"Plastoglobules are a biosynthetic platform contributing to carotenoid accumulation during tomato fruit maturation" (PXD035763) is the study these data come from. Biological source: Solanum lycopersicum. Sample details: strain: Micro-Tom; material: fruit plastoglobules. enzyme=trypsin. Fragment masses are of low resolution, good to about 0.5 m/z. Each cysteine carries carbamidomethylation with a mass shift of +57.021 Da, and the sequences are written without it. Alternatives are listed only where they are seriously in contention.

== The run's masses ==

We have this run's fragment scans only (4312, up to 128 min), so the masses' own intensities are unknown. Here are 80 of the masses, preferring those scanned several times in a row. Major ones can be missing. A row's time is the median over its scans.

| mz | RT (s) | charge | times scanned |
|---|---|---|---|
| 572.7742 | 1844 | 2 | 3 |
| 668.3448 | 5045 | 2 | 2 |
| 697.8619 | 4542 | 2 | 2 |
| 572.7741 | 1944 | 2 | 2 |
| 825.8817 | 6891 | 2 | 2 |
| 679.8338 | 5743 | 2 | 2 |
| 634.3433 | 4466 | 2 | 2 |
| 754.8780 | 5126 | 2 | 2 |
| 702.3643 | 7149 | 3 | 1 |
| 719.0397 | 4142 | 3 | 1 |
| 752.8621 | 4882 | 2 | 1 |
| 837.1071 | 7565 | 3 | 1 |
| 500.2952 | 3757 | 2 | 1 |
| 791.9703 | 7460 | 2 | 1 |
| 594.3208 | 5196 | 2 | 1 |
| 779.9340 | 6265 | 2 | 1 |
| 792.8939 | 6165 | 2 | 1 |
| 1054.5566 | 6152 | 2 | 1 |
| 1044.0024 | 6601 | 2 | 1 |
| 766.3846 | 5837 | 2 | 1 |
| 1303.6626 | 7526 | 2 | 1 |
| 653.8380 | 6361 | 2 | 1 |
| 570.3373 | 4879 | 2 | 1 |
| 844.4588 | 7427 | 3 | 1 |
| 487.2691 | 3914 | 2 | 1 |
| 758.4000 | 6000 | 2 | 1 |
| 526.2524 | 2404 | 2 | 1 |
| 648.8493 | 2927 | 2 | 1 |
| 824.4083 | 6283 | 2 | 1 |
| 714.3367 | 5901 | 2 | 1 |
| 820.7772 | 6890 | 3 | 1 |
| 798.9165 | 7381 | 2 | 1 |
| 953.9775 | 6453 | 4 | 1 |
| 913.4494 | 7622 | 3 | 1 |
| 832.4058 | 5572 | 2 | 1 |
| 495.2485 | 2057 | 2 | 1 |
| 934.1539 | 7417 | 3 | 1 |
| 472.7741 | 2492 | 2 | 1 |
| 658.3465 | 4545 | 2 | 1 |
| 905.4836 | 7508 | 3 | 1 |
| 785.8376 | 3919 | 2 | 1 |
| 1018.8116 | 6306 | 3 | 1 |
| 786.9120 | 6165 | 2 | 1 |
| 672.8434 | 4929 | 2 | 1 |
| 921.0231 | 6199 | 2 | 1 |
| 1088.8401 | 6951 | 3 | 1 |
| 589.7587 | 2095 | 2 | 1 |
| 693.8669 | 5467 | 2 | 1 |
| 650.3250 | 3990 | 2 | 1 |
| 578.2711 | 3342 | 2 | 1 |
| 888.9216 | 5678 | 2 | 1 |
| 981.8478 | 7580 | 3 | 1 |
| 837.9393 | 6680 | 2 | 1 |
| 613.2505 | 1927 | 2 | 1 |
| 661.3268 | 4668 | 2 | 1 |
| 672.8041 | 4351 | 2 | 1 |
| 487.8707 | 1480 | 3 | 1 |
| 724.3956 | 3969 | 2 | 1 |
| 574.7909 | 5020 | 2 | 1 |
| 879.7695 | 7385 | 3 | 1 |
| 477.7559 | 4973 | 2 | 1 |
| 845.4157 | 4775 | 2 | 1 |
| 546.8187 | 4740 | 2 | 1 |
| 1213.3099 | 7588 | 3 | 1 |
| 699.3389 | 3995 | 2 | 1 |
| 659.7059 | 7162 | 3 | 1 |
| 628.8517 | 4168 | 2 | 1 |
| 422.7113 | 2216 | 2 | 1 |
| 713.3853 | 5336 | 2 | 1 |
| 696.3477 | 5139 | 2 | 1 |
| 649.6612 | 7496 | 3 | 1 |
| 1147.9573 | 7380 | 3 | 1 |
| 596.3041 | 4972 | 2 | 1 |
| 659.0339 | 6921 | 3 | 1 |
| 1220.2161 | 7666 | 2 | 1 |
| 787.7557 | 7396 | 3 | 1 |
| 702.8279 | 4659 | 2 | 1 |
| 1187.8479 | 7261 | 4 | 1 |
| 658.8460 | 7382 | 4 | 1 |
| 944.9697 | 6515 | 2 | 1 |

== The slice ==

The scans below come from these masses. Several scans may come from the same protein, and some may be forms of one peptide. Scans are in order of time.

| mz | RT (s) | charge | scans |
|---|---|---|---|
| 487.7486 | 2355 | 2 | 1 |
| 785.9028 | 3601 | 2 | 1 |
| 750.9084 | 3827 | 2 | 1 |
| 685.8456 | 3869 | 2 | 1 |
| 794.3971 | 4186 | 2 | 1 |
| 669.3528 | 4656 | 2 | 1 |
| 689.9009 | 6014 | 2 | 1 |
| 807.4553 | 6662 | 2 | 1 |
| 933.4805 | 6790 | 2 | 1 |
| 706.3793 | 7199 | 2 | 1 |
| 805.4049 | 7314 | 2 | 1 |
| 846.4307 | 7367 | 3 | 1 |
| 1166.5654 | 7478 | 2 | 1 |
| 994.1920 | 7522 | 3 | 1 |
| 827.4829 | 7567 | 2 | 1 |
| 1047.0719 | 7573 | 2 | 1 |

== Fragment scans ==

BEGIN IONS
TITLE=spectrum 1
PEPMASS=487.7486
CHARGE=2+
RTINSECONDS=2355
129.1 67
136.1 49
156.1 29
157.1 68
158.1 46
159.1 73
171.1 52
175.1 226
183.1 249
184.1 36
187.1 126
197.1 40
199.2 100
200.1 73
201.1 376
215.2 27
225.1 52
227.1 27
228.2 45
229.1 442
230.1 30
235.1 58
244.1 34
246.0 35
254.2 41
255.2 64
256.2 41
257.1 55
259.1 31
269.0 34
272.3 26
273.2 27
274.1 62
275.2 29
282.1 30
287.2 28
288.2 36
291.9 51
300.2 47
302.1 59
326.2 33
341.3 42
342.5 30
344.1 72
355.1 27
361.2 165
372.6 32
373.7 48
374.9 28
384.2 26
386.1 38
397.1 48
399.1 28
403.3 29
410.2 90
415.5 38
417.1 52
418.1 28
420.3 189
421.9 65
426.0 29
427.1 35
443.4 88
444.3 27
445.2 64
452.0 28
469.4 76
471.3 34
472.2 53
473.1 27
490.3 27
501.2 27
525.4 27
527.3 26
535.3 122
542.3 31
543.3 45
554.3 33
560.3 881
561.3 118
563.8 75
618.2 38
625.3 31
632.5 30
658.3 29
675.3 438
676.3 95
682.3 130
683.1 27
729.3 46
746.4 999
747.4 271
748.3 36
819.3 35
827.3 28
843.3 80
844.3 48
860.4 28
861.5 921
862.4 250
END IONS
Fragment assignments:
| m/z | ion |
|---|---|
| 175.1 | y1 +R |
| 274.1 | y2 +V |
| 361.2 | y3 +S |
| 560.3 | y5 +AQ |
| 675.3 | y6 +D |
| 746.4 | y7 +A |
| 861.5 | y8 +D |
| 229.1 | b2 +LD |
| 300.2 | b3 +A |
| 157.1 | y1-H2O |
| 472.2 | y4-NH3 |
| 542.3 | y5-H2O |
| 543.3 | y5-NH3 |
| 658.3 | y6-NH3 |
| 729.3 | y7-NH3 |
| 843.3 | y8-H2O |
| 397.1 | b4-H2O |
| 201.1 | a2 |
| 561.3 | y5 iso1 |
| 676.3 | y6 iso1 |
| 747.4 | y7 iso1 |
| 862.4 | y8 iso1 |
Peptide call: LDADAQSVR [high]

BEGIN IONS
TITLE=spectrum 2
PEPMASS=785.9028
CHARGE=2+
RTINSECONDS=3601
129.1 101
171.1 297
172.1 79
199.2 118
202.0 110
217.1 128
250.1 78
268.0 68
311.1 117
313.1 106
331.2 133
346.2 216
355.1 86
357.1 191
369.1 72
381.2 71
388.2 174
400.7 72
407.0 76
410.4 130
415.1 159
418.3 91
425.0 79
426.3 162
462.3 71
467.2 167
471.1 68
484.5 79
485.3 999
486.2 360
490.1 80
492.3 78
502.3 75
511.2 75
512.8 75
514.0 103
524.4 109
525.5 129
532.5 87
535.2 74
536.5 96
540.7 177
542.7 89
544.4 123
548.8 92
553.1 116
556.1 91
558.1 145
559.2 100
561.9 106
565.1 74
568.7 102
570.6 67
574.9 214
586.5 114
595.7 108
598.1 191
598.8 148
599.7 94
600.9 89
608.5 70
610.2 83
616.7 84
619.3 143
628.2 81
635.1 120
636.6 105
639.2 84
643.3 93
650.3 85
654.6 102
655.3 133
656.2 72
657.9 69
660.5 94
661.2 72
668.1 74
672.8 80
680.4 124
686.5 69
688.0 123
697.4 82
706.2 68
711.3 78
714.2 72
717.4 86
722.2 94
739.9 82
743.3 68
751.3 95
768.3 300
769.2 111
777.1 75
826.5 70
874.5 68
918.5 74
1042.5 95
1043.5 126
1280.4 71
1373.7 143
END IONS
Fragment assignments:
| m/z | ion |
|---|---|
| 388.2 | y4 |
| 485.3 | y5 +P |
| 697.4 | y7 +VL |
| 826.5 | y8 +E |
| 1042.5 | y10 +TD |
| 586.5 | y11++ +E |
| 199.2 | b2 +VV |
| 313.1 | b3 +N |
| 874.5 | b8 |
| 1280.4 | b12 |
| 129.1 | y1-H2O |
| 217.1 | y2-NH3 |
| 467.2 | y5-H2O |
| 680.4 | y7-NH3 |
| 511.2 | b5-H2O |
| 171.1 | a2 |
| 486.2 | y5 iso1 |
Peptide call: VVNSETDEVLPPGSK [high]

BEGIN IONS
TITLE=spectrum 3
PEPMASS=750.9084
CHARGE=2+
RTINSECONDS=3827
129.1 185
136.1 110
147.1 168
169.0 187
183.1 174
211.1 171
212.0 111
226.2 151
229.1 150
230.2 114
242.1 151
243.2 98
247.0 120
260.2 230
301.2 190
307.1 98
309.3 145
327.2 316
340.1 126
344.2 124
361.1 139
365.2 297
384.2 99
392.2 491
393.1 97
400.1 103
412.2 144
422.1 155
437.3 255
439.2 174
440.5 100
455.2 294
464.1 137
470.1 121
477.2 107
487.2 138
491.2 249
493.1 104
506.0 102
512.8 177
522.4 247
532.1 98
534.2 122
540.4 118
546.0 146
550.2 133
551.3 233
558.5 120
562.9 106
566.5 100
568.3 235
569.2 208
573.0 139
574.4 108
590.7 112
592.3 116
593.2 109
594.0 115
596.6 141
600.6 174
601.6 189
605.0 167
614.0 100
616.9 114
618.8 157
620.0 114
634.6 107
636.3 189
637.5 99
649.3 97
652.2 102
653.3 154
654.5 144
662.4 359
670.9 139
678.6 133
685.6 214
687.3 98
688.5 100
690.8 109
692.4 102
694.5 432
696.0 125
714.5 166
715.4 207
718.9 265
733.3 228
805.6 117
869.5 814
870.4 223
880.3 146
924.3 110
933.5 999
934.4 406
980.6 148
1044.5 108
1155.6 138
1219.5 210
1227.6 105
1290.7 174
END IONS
Fragment assignments:
| m/z | ion |
|---|---|
| 147.1 | y1 +K |
| 365.2 | y3 +M(ox)A |
| 464.1 | y4 +V |
| 933.5 | y9 |
| 1219.5 | y12 +GTQ |
| 1290.7 | y13 +A |
| 694.5 | y14++ +P |
| 211.1 | b2 +IP |
| 568.3 | b6 |
| 924.3 | b10 |
| 129.1 | y1-H2O |
| 422.1 | b5-H2O |
| 550.2 | b6-H2O |
| 551.3 | b6-NH3 |
| 183.1 | a2 |
| 412.2 | a5 |
| 540.4 | a6 |
| 934.4 | y9 iso1 |
Peptide call: IPAGTQPGTTLVM(ox)AK [high]

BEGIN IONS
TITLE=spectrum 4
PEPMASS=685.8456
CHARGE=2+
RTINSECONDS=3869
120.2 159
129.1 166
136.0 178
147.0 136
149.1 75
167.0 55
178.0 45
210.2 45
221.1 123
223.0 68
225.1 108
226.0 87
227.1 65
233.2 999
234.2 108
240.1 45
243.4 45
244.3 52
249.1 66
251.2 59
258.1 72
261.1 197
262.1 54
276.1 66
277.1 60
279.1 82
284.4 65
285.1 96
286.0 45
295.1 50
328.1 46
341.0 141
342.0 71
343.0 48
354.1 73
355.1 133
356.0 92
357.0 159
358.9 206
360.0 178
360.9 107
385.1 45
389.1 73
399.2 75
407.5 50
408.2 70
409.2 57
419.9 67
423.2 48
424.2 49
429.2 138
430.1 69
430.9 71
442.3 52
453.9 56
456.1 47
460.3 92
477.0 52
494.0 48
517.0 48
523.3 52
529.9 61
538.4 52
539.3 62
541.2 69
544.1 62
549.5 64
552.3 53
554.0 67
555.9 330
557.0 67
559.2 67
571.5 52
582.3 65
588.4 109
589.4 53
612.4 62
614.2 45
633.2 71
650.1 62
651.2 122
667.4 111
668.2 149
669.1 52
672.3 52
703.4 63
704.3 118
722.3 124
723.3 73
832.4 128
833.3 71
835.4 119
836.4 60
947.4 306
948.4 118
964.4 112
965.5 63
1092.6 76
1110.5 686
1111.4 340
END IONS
Fragment assignments:
| m/z | ion |
|---|---|
| 147.0 | y1 +K |
| 276.1 | y2 +E |
| 389.1 | y3 +L |
| 460.3 | y4 +A |
| 588.4 | y5 +K |
| 703.4 | y6 +D |
| 832.4 | y7 +E |
| 947.4 | y8 +D |
| 1110.5 | y9 +Y |
| 555.9 | y9++ |
| 261.1 | b2 +FI |
| 424.2 | b3 +Y |
| 539.3 | b4 +D |
| 668.2 | b5 +E |
| 129.1 | y1-H2O |
| 258.1 | y2-H2O |
| 442.3 | y4-H2O |
| 964.4 | b8-H2O |
| 233.2 | a2 |
| 136.0 | immonium Y |
| 589.4 | y5 iso1 |
| 669.1 | b5 iso1 |
| 833.3 | y7 iso1 |
| 948.4 | y8 iso1 |
| 1111.4 | y9 iso1 |
Peptide call: FIYDEDKALEK [high]

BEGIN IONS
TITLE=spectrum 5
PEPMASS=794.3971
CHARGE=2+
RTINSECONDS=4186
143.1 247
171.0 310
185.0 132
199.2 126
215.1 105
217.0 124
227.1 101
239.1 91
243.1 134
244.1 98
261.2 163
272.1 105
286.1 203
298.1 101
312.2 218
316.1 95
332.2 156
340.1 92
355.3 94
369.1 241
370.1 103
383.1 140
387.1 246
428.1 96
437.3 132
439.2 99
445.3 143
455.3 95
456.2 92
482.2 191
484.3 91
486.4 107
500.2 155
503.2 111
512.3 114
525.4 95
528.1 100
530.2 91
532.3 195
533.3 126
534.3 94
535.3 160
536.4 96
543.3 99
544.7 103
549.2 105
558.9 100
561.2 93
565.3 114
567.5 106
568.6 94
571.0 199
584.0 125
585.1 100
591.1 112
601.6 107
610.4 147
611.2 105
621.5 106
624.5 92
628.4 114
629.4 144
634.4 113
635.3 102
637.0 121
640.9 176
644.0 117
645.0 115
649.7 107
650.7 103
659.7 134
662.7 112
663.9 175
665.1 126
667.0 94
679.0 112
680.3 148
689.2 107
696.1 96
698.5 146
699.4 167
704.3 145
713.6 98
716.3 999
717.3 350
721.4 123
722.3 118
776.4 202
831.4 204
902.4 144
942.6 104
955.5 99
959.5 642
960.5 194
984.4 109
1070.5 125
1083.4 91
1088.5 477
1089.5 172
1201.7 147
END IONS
Fragment assignments:
| m/z | ion |
|---|---|
| 261.2 | y2 +NK |
| 332.2 | y3 +A |
| 445.3 | y4 +L |
| 532.3 | y5 +S |
| 716.3 | y7 +PS |
| 831.4 | y8 +D |
| 902.4 | y9 +A |
| 959.5 | y10 +G |
| 1088.5 | y11 +E |
| 1201.7 | y12 +L |
| 171.0 | b2 +AV |
| 286.1 | b3 +D |
| 387.1 | b4 +T |
| 500.2 | b5 +L |
| 629.4 | b6 +E |
| 243.1 | y2-H2O |
| 369.1 | b4-H2O |
| 482.2 | b5-H2O |
| 143.1 | a2 |
| 717.3 | y7 iso1 |
| 960.5 | y10 iso1 |
| 1089.5 | y11 iso1 |
Peptide call: AVDTLEGADPSSLANK [high]

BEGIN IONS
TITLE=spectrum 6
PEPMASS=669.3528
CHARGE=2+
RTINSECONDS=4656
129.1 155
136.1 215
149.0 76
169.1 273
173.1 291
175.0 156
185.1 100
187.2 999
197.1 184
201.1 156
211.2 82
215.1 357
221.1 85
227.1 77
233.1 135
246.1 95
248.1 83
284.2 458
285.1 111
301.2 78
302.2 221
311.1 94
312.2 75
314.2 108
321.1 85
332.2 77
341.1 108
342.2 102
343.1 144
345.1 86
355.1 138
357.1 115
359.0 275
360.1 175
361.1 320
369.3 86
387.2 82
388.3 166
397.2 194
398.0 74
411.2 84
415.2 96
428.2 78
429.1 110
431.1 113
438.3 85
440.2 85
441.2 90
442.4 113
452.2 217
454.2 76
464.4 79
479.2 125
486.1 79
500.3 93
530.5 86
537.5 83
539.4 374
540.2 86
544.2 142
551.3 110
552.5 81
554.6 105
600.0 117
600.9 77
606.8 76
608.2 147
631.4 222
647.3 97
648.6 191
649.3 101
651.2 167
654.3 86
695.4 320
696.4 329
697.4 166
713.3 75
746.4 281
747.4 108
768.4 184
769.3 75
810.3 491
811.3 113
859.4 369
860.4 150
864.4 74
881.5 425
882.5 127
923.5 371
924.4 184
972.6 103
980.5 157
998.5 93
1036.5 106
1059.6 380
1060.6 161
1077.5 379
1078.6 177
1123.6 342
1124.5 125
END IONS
Fragment assignments:
| m/z | ion |
|---|---|
| 248.1 | y2 +TK |
| 452.2 | y4 +GM(ox) |
| 551.3 | y5 +V |
| 608.2 | y6 +G |
| 695.4 | y7 +S |
| 810.3 | y8 +D |
| 923.5 | y9 +I |
| 1036.5 | y10 +I |
| 1123.6 | y11 +S |
| 215.1 | b2 +TL |
| 302.2 | b3 +S |
| 415.2 | b4 +I |
| 129.1 | y1-H2O |
| 197.1 | b2-H2O |
| 284.2 | b3-H2O |
| 397.2 | b4-H2O |
| 713.3 | b7-NH3 |
| 187.2 | a2 |
| 387.2 | a4 |
| 500.3 | a5 |
| 398.0 | b4-H2O iso1 |
| 811.3 | y8 iso1 |
| 924.4 | y9 iso1 |
| 1124.5 | y11 iso1 |
Peptide call: TLSIIDSGVGM(ox)TK [high]

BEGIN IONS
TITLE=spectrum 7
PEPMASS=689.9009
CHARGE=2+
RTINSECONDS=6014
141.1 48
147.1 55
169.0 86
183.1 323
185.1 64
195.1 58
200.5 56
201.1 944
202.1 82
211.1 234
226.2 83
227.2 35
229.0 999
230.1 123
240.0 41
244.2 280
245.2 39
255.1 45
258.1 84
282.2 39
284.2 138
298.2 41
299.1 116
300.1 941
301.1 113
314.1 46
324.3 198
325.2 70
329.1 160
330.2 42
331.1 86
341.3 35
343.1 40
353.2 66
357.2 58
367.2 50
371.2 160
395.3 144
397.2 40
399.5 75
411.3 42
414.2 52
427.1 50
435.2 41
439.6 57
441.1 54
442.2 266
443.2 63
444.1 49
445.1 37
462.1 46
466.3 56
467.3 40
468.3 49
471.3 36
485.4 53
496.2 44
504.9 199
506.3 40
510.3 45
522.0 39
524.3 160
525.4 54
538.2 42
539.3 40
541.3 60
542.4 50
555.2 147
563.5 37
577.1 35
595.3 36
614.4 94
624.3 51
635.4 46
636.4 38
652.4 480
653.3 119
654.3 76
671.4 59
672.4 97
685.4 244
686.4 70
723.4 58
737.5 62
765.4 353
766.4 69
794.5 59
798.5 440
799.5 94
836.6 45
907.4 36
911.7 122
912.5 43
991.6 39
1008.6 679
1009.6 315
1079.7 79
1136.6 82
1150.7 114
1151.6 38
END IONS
Fragment assignments:
| m/z | ion |
|---|---|
| 147.1 | y1 +K |
| 244.2 | y2 +P |
| 357.2 | y3 +I |
| 485.4 | y4 +Q |
| 614.4 | y5 +E |
| 685.4 | y6 +A |
| 798.5 | y7 +I |
| 911.7 | y8 +I |
| 1008.6 | y9 +P |
| 504.9 | y9++ |
| 1079.7 | y10 +A |
| 1150.7 | y11 +A |
| 229.0 | b2 +DI |
| 300.1 | b3 +A |
| 371.2 | b4 +A |
| 765.4 | b8 |
| 226.2 | y2-H2O |
| 991.6 | y9-NH3 |
| 211.1 | b2-H2O |
| 282.2 | b3-H2O |
| 353.2 | b4-H2O |
| 201.1 | a2 |
| 737.5 | a8 |
| 686.4 | y6 iso1 |
| 766.4 | b8 iso1 |
| 799.5 | y7 iso1 |
| 912.5 | y8 iso1 |
| 1009.6 | y9 iso1 |
| 1151.6 | y11 iso1 |
Peptide call: DIAAPIIAEQIPK [high]

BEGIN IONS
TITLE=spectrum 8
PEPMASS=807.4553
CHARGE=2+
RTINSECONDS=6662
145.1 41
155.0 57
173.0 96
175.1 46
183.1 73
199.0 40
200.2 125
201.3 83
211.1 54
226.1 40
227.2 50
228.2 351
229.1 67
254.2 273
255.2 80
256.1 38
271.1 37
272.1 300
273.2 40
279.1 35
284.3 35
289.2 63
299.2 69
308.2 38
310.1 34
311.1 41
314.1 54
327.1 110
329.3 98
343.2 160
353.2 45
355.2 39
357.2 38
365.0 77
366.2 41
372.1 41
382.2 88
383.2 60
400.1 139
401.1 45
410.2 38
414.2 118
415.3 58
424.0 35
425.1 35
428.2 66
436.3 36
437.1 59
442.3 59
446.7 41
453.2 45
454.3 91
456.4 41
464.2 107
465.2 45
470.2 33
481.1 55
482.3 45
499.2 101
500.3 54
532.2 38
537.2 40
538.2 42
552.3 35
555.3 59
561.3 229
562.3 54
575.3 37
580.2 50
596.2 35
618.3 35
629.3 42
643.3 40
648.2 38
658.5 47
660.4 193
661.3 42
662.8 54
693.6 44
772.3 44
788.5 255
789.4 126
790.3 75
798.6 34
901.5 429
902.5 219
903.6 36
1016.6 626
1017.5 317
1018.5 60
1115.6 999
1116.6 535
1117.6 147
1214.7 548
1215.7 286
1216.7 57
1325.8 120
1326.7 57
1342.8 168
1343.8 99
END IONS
Fragment assignments:
| m/z | ion |
|---|---|
| 175.1 | y1 +R |
| 343.2 | y3 +AP |
| 414.2 | y4 +A |
| 561.3 | y5 +F |
| 660.4 | y6 +V |
| 788.5 | y7 +Q |
| 901.5 | y8 +L |
| 1016.6 | y9 +D |
| 1115.6 | y10 +V |
| 1214.7 | y11 +V |
| 1342.8 | y12 +Q |
| 173.0 | b2 +AT |
| 400.1 | b4 +VQ |
| 499.2 | b5 +V |
| 155.0 | b2-H2O |
| 382.2 | b4-H2O |
| 145.1 | a2 |
| 372.1 | a4 |
| 254.2 | b3-H2O or y2-H2O |
| 272.1 | y2 or b3 |
| 1325.8 | b13-NH3 or y12-NH3 |
| 401.1 | b4 iso1 |
| 562.3 | y5 iso1 |
| 661.3 | y6 iso1 |
| 789.4 | y7 iso1 |
| 902.5 | y8 iso1 |
| 1017.5 | y9 iso1 |
| 1116.6 | y10 iso1 |
| 1215.7 | y11 iso1 |
| 1343.8 | y12 iso1 |
Peptide call: ATVQVVDLQVFAAPR [high]

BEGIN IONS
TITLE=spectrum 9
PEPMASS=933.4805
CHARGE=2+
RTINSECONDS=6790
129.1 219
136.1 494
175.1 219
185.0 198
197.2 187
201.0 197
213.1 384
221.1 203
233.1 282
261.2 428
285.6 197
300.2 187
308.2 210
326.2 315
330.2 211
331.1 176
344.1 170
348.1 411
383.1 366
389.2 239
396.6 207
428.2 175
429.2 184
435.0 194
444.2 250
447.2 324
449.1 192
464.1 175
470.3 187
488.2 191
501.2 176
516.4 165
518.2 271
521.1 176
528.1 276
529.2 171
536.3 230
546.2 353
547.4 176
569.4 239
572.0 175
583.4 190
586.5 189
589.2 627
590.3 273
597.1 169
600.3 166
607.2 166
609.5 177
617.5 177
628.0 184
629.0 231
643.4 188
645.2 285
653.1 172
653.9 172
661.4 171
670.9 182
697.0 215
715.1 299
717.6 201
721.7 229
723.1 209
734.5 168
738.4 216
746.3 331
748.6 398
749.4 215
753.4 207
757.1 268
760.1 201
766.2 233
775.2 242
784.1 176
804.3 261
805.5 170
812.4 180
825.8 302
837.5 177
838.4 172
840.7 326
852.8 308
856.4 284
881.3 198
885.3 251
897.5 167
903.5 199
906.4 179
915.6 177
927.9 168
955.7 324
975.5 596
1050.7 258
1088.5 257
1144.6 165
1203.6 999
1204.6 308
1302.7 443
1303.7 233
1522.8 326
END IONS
Fragment assignments:
| m/z | ion |
|---|---|
| 261.2 | y2 +NK |
| 348.1 | y3 +S |
| 447.2 | y4 +V |
| 661.4 | y6 +DV |
| 748.6 | y7 +S |
| 975.5 | y9 +NL |
| 1088.5 | y10 +I |
| 1203.6 | y11 +D |
| 1302.7 | y12 +V |
| 1522.8 | y14 +GY |
| 344.1 | b3 +ETL |
| 129.1 | y1-H2O |
| 330.2 | y3-H2O |
| 429.2 | y4-H2O |
| 213.1 | b2-H2O |
| 326.2 | b3-H2O |
| 383.1 | b4-H2O |
| 645.2 | b6-H2O |
| 546.2 | y5 or b5-H2O |
| 136.1 | immonium Y |
| 1204.6 | y11 iso1 |
| 1303.7 | y12 iso1 |
Peptide call: ETLGYVDINLSDVVSNK [high]

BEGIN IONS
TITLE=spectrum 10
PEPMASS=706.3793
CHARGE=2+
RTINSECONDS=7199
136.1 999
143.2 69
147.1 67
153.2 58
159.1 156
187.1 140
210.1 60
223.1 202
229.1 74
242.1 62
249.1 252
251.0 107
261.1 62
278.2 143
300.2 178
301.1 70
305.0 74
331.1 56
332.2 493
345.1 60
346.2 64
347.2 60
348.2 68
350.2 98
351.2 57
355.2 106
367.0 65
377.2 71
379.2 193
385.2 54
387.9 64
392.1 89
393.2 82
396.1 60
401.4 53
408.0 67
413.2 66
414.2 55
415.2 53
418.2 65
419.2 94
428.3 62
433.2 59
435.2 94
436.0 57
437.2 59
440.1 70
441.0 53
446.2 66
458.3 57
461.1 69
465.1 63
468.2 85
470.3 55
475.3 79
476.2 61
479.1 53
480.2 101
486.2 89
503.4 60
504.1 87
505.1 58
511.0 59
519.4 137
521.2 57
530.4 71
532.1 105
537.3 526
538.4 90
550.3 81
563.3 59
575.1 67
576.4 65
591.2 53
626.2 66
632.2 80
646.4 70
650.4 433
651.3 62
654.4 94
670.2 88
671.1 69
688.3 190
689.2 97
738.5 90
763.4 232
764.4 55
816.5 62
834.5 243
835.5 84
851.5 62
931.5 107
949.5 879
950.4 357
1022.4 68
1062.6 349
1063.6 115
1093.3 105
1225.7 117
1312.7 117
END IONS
Fragment assignments:
| m/z | ion |
|---|---|
| 147.1 | y1 +K |
| 278.2 | y2 +M |
| 379.2 | y3 +T |
| 480.2 | y4 +T |
| 537.3 | y5 +G |
| 650.4 | y6 +L |
| 763.4 | y7 +I |
| 834.5 | y8 +A |
| 949.5 | y9 +D |
| 475.3 | y9++ |
| 1062.6 | y10 +I |
| 532.1 | y10++ |
| 1225.7 | y11 +Y |
| 1312.7 | y12 +S |
| 187.1 | b2 +VS |
| 350.2 | b3 +Y |
| 261.1 | y2-NH3 |
| 519.4 | y5-H2O |
| 816.5 | y8-H2O |
| 931.5 | y9-H2O |
| 332.2 | b3-H2O |
| 159.1 | a2 |
| 435.2 | a4 |
| 550.3 | a5 |
| 136.1 | immonium Y |
| 538.4 | y5 iso1 |
| 651.3 | y6 iso1 |
| 764.4 | y7 iso1 |
| 835.5 | y8 iso1 |
| 950.4 | y9 iso1 |
| 1063.6 | y10 iso1 |
Peptide call: VSYIDAILGTTMK [high]

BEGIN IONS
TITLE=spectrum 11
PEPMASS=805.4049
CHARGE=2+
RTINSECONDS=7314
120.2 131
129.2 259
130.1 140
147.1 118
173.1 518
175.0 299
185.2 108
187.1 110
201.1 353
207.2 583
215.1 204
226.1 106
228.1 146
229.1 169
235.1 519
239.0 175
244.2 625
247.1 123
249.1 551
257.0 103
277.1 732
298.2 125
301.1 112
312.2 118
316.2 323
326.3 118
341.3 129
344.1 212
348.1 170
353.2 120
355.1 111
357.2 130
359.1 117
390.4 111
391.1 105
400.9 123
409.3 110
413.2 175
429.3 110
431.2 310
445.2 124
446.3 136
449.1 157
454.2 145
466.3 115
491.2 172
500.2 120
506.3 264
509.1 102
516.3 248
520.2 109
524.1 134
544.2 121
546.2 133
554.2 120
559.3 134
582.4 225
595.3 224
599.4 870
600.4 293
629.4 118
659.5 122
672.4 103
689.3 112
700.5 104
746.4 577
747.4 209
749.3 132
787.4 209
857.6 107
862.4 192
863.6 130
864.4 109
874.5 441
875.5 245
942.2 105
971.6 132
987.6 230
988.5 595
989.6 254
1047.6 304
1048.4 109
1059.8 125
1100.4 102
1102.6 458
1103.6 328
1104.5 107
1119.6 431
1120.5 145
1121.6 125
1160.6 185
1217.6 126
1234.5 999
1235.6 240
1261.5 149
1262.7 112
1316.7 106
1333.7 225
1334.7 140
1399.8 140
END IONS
Fragment assignments:
| m/z | ion |
|---|---|
| 175.0 | y1 +R |
| 599.4 | y5 |
| 746.4 | y6 +F |
| 874.5 | y7 +Q |
| 988.5 | y8 +N |
| 1119.6 | y9 +M |
| 1234.5 | y10 +D |
| 1333.7 | y11 +V |
| 277.1 | b2 +FE |
| 491.2 | b4 +VD |
| 582.4 | y5-NH3 |
| 1102.6 | y9-NH3 |
| 1217.6 | y10-NH3 |
| 1316.7 | y11-NH3 |
| 249.1 | a2 |
| 600.4 | y5 iso1 |
| 747.4 | y6 iso1 |
| 875.5 | y7 iso1 |
| 989.6 | y8 iso1 |
| 1103.6 | y9-NH3 iso1 |
| 1120.5 | y9 iso1 |
| 1235.6 | y10 iso1 |
| 1334.7 | y11 iso1 |
Peptide call: FEVDMNQFPTLLR [high]

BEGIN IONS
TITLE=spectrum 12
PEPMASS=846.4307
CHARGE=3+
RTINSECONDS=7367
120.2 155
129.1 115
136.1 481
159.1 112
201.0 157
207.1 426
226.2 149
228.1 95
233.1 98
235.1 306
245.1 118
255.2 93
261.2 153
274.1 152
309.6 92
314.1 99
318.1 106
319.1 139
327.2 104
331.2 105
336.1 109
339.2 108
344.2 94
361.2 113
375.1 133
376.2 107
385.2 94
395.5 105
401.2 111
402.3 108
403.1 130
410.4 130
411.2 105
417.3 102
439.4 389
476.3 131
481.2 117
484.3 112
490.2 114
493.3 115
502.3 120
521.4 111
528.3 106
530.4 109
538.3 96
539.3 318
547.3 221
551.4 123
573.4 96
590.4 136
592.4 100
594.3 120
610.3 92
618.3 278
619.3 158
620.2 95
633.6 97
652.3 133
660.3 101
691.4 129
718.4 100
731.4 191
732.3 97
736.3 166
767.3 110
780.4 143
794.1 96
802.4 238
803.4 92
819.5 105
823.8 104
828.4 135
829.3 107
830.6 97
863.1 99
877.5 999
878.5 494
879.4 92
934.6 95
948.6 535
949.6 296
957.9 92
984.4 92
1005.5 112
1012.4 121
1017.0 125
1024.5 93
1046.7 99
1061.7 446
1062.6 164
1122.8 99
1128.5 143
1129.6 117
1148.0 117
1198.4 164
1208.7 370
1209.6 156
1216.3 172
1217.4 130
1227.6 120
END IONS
Fragment assignments:
| m/z | ion |
|---|---|
| 331.2 | y3 +AIK |
| 539.3 | y5 +HA |
| 652.3 | y6 +I |
| 780.4 | y7 +Q |
| 877.5 | y8 +P |
| 439.4 | y8++ |
| 948.6 | y9 +A |
| 1061.7 | y10 +L |
| 1208.7 | y11 +F |
| 235.1 | b2 +YA |
| 336.1 | b3 +T |
| 736.3 | b7 |
| 129.1 | y1-H2O |
| 385.2 | y4-NH3 |
| 318.1 | b3-H2O |
| 375.1 | b4-H2O |
| 490.2 | b5-H2O |
| 1012.4 | b9-H2O |
| 1198.4 | b11-H2O |
| 207.1 | a2 |
| 136.1 | immonium Y |
| 878.5 | y8 iso1 |
| 949.6 | y9 iso1 |
| 1062.6 | y10 iso1 |
| 1209.6 | y11 iso1 |
Peptide call: YATGDEVYMADLFLAPQIHAAIK [high]

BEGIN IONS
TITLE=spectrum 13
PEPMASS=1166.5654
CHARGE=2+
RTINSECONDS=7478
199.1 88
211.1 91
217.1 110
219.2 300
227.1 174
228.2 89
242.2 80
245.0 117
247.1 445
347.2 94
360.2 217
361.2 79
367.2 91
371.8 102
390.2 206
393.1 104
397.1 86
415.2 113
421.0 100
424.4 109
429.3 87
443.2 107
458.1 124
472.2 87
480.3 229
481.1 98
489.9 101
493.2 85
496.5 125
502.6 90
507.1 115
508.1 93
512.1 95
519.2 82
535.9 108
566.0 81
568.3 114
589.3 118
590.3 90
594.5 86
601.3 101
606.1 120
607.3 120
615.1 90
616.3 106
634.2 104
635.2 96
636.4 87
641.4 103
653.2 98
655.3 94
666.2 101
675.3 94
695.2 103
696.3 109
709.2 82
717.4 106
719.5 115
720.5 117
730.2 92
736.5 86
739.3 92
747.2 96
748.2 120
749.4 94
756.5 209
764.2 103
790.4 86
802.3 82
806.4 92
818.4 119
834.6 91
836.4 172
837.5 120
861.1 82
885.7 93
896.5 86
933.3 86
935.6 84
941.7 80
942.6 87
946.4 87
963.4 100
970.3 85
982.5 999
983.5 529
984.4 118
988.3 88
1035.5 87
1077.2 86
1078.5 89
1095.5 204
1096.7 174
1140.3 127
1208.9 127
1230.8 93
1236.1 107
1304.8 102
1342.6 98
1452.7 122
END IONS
Fragment assignments:
| m/z | ion |
|---|---|
| 393.1 | y3 +FVK |
| 480.3 | y4 +S |
| 756.5 | y6 +YL |
| 982.5 | y8 +PE |
| 1095.5 | y9 +I |
| 1452.7 | y12 +DEL |
| 247.1 | b2 +VF |
| 360.2 | b3 +I |
| 720.5 | b6 +MDN |
| 1078.5 | y9-NH3 |
| 219.2 | a2 |
| 481.1 | y4 iso1 |
| 983.5 | y8 iso1 |
| 1096.7 | y9 iso1 |
Peptide call: VFIMDNCDELIPEYLSFVK [high]

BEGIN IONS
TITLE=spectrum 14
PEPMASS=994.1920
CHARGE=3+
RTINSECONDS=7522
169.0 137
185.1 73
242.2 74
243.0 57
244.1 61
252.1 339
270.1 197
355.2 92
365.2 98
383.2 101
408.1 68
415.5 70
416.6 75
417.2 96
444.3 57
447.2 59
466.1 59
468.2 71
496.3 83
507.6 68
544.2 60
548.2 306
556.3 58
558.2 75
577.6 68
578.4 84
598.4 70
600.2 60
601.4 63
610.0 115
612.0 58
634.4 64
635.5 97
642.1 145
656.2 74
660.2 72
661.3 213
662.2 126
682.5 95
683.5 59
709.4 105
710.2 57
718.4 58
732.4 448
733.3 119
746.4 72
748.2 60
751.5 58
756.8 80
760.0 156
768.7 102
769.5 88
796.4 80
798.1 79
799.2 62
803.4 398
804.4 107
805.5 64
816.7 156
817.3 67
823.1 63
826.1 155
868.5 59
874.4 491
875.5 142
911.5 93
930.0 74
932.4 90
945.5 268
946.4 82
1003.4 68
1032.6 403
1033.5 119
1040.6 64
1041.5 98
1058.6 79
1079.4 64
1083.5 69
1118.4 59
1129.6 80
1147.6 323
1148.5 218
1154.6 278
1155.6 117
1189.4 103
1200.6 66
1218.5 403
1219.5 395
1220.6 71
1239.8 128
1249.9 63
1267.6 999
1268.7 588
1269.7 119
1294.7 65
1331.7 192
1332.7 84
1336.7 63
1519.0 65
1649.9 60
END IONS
Fragment assignments:
| m/z | ion |
|---|---|
| 417.2 | y4 |
| 548.2 | y5 +M |
| 661.3 | y6 +L |
| 732.4 | y7 +A |
| 803.4 | y8 +A |
| 874.4 | y9 +A |
| 945.5 | y10 +A |
| 1032.6 | y11 +S |
| 1147.6 | y12 +D |
| 1218.5 | y13 +A |
| 610.0 | y13++ |
| 1331.7 | y14 +I |
| 911.5 | b8 |
| 1040.6 | b9 +E |
| 1154.6 | b10 +N |
| 1267.6 | b11 +I |
| 634.4 | b11++ |
| 718.4 | b13++ +PA |
| 1649.9 | b15 +TL |
| 1129.6 | y12-H2O |
| 1200.6 | y13-H2O |
| 544.2 | b5-H2O |
| 760.0 | b14-H2O++ |
| 746.4 | a7 |
| 1336.7 | a12 |
| 733.3 | y7 iso1 |
| 804.4 | y8 iso1 |
| 875.5 | y9 iso1 |
| 946.4 | y10 iso1 |
| 1033.5 | y11 iso1 |
| 1148.5 | y12 iso1 |
| 1155.6 | b10 iso1 |
| 1268.7 | b11 iso1 |
| 1332.7 | y14 iso1 |
Peptide call: LTAFELVHENIPATLIADSAAAALMNAGR [high]

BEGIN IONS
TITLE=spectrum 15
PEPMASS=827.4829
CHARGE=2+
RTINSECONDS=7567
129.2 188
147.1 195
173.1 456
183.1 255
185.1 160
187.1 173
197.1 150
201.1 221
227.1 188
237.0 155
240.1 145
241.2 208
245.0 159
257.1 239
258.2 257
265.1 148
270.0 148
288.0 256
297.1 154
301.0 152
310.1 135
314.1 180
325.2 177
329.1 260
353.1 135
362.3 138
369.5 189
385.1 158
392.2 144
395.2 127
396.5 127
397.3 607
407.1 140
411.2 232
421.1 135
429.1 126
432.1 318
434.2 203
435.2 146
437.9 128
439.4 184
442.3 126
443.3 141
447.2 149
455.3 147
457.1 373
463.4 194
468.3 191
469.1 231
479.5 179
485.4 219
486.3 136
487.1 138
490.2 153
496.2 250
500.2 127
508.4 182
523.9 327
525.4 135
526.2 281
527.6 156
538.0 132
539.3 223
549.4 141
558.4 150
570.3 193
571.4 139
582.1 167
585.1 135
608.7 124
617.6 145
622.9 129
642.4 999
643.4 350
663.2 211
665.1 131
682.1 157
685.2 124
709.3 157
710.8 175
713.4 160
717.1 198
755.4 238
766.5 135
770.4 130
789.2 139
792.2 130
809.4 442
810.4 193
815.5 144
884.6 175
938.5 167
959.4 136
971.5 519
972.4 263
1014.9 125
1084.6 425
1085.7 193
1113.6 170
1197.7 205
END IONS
Fragment assignments:
| m/z | ion |
|---|---|
| 147.1 | y1 +K |
| 432.1 | y3 +WV |
| 642.4 | y5 +PL |
| 755.4 | y6 +I |
| 971.5 | y8 +SE |
| 1084.6 | y9 +L |
| 1197.7 | y10 +L |
| 201.1 | b2 +SL |
| 329.1 | b3 +Q |
| 457.1 | b4 +Q |
| 570.3 | b5 +L |
| 770.4 | b7 +LS |
| 183.1 | b2-H2O |
| 173.1 | a2 |
| 643.4 | y5 iso1 |
| 972.4 | y8 iso1 |
| 1085.7 | y9 iso1 |
Peptide call: SLQQLLSEIPLWVK [high]

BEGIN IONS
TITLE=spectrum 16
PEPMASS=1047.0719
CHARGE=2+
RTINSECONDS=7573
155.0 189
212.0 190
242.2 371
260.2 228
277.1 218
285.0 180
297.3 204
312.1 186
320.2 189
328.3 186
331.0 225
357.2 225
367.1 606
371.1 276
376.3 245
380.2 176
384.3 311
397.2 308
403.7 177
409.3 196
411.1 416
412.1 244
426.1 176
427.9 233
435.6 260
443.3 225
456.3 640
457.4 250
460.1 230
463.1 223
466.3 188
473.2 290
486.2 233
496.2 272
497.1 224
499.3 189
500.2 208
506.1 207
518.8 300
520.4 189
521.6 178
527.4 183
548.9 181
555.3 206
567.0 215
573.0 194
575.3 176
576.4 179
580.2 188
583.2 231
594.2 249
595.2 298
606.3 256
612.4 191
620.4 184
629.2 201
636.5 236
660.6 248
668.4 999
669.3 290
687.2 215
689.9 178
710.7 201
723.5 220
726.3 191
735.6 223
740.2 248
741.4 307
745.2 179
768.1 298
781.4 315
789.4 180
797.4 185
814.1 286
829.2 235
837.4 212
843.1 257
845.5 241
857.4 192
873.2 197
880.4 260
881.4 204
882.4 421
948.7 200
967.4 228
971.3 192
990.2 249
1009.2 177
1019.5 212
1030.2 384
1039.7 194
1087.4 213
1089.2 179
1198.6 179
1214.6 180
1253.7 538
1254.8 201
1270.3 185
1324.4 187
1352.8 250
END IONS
Fragment assignments:
| m/z | ion |
|---|---|
| 260.2 | y2 +LK |
| 456.3 | y4 +PV |
| 668.4 | y6 +PD |
| 781.4 | y7 +L |
| 880.4 | y8 +V |
| 1253.7 | y11 +MIE |
| 1352.8 | y12 +V |
| 990.2 | y18++ |
| 212.0 | b3 +GGP |
| 594.2 | b7 |
| 741.4 | b8 +F |
| 971.3 | b10 +VM |
| 242.2 | y2-H2O |
| 463.1 | b6-H2O |
| 576.4 | b7-H2O |
| 457.4 | y4 iso1 |
| 669.3 | y6 iso1 |
| 1254.8 | y11 iso1 |
Peptide call: GGPPGDLFVMIEVLPDPVLK [high]

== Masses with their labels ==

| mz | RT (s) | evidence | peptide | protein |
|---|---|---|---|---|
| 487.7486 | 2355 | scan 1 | LDADAQSVR | Aspartate aminotransferase (A0A3Q7I4P2) |
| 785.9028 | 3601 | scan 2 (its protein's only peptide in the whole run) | VVNSETDEVLPPGSK | AMP-dependent synthetase/ligase domain-containing protein (A0A3Q7IA67) (rests on one peptide) |
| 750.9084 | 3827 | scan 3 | IPAGTQPGTTLVM(ox)AK | Uncharacterized protein (A0A3Q7EQV5) |
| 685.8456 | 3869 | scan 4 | FIYDEDKALEK | Localized to the inner membrane of the chloroplast (A0A3Q7GCM6) |
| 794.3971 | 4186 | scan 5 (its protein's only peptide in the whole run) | AVDTLEGADPSSLANK | Thioredoxin domain-containing protein (A0A3Q7F5W7) (rests on one peptide) |
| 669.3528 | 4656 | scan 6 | TLSIIDSGVGM(ox)TK | a variant or close relative of HSC80 |
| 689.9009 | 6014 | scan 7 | DIAAPIIAEQIPK | Synaptotagmin-1 (A0A0M4FTG6) |
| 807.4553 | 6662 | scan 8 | ATVQVVDLQVFAAPR | Synaptotagmin-1 (A0A0M4FTG6) |
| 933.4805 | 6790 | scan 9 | ETLGYVDINLSDVVSNK | Synaptotagmin-1 (A0A0M4FTG6) |
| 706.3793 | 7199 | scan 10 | VSYIDAILGTTMK | Uncharacterized protein (A0A3Q7EQV5) |
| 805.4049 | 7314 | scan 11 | FEVDMNQFPTLLR | glutathione transferase (A0A3Q7EQY6) |
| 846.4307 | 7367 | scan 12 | YATGDEVYMADLFLAPQIHAAIK | glutathione transferase (A0A3Q7EQY6) |
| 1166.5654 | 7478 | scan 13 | VFIMDNCDELIPEYLSFVK | HSC80 |
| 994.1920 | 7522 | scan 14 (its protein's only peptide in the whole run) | LTAFELVHENIPATLIADSAAAALMNAGR | Methylthioribose-1-phosphate isomerase (A0A3Q7IGT1) (rests on one peptide) |
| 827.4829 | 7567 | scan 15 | SLQQLLSEIPLWVK | Synaptotagmin-1 (A0A0M4FTG6) |
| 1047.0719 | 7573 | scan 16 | GGPPGDLFVMIEVLPDPVLK | Uncharacterized protein (A0A3Q7EQV5) |

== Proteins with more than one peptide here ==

- Scans 3, 10 and 16: 3 peptides of Uncharacterized protein (LOC101246094, A0A3Q7EQV5). These scans cover residues 324-343, 355-367 and 379-393 of its 445 residues.
- Scans 6 and 13: 2 peptides of Heat shock cognate protein 80 (HSC80, P36181) or of its close relatives.
- Scans 7, 8, 9 and 15: 4 peptides of Synaptotagmin-1 (A0A0M4FTG6). These scans cover residues 51-64, 95-107, 165-179 and 497-513 of its 539 residues.
- Scans 11 and 12: 2 peptides of glutathione transferase (LOC101248052, A0A3Q7EQY6). These scans cover residues 160-182 and 184-196 of its 220 residues.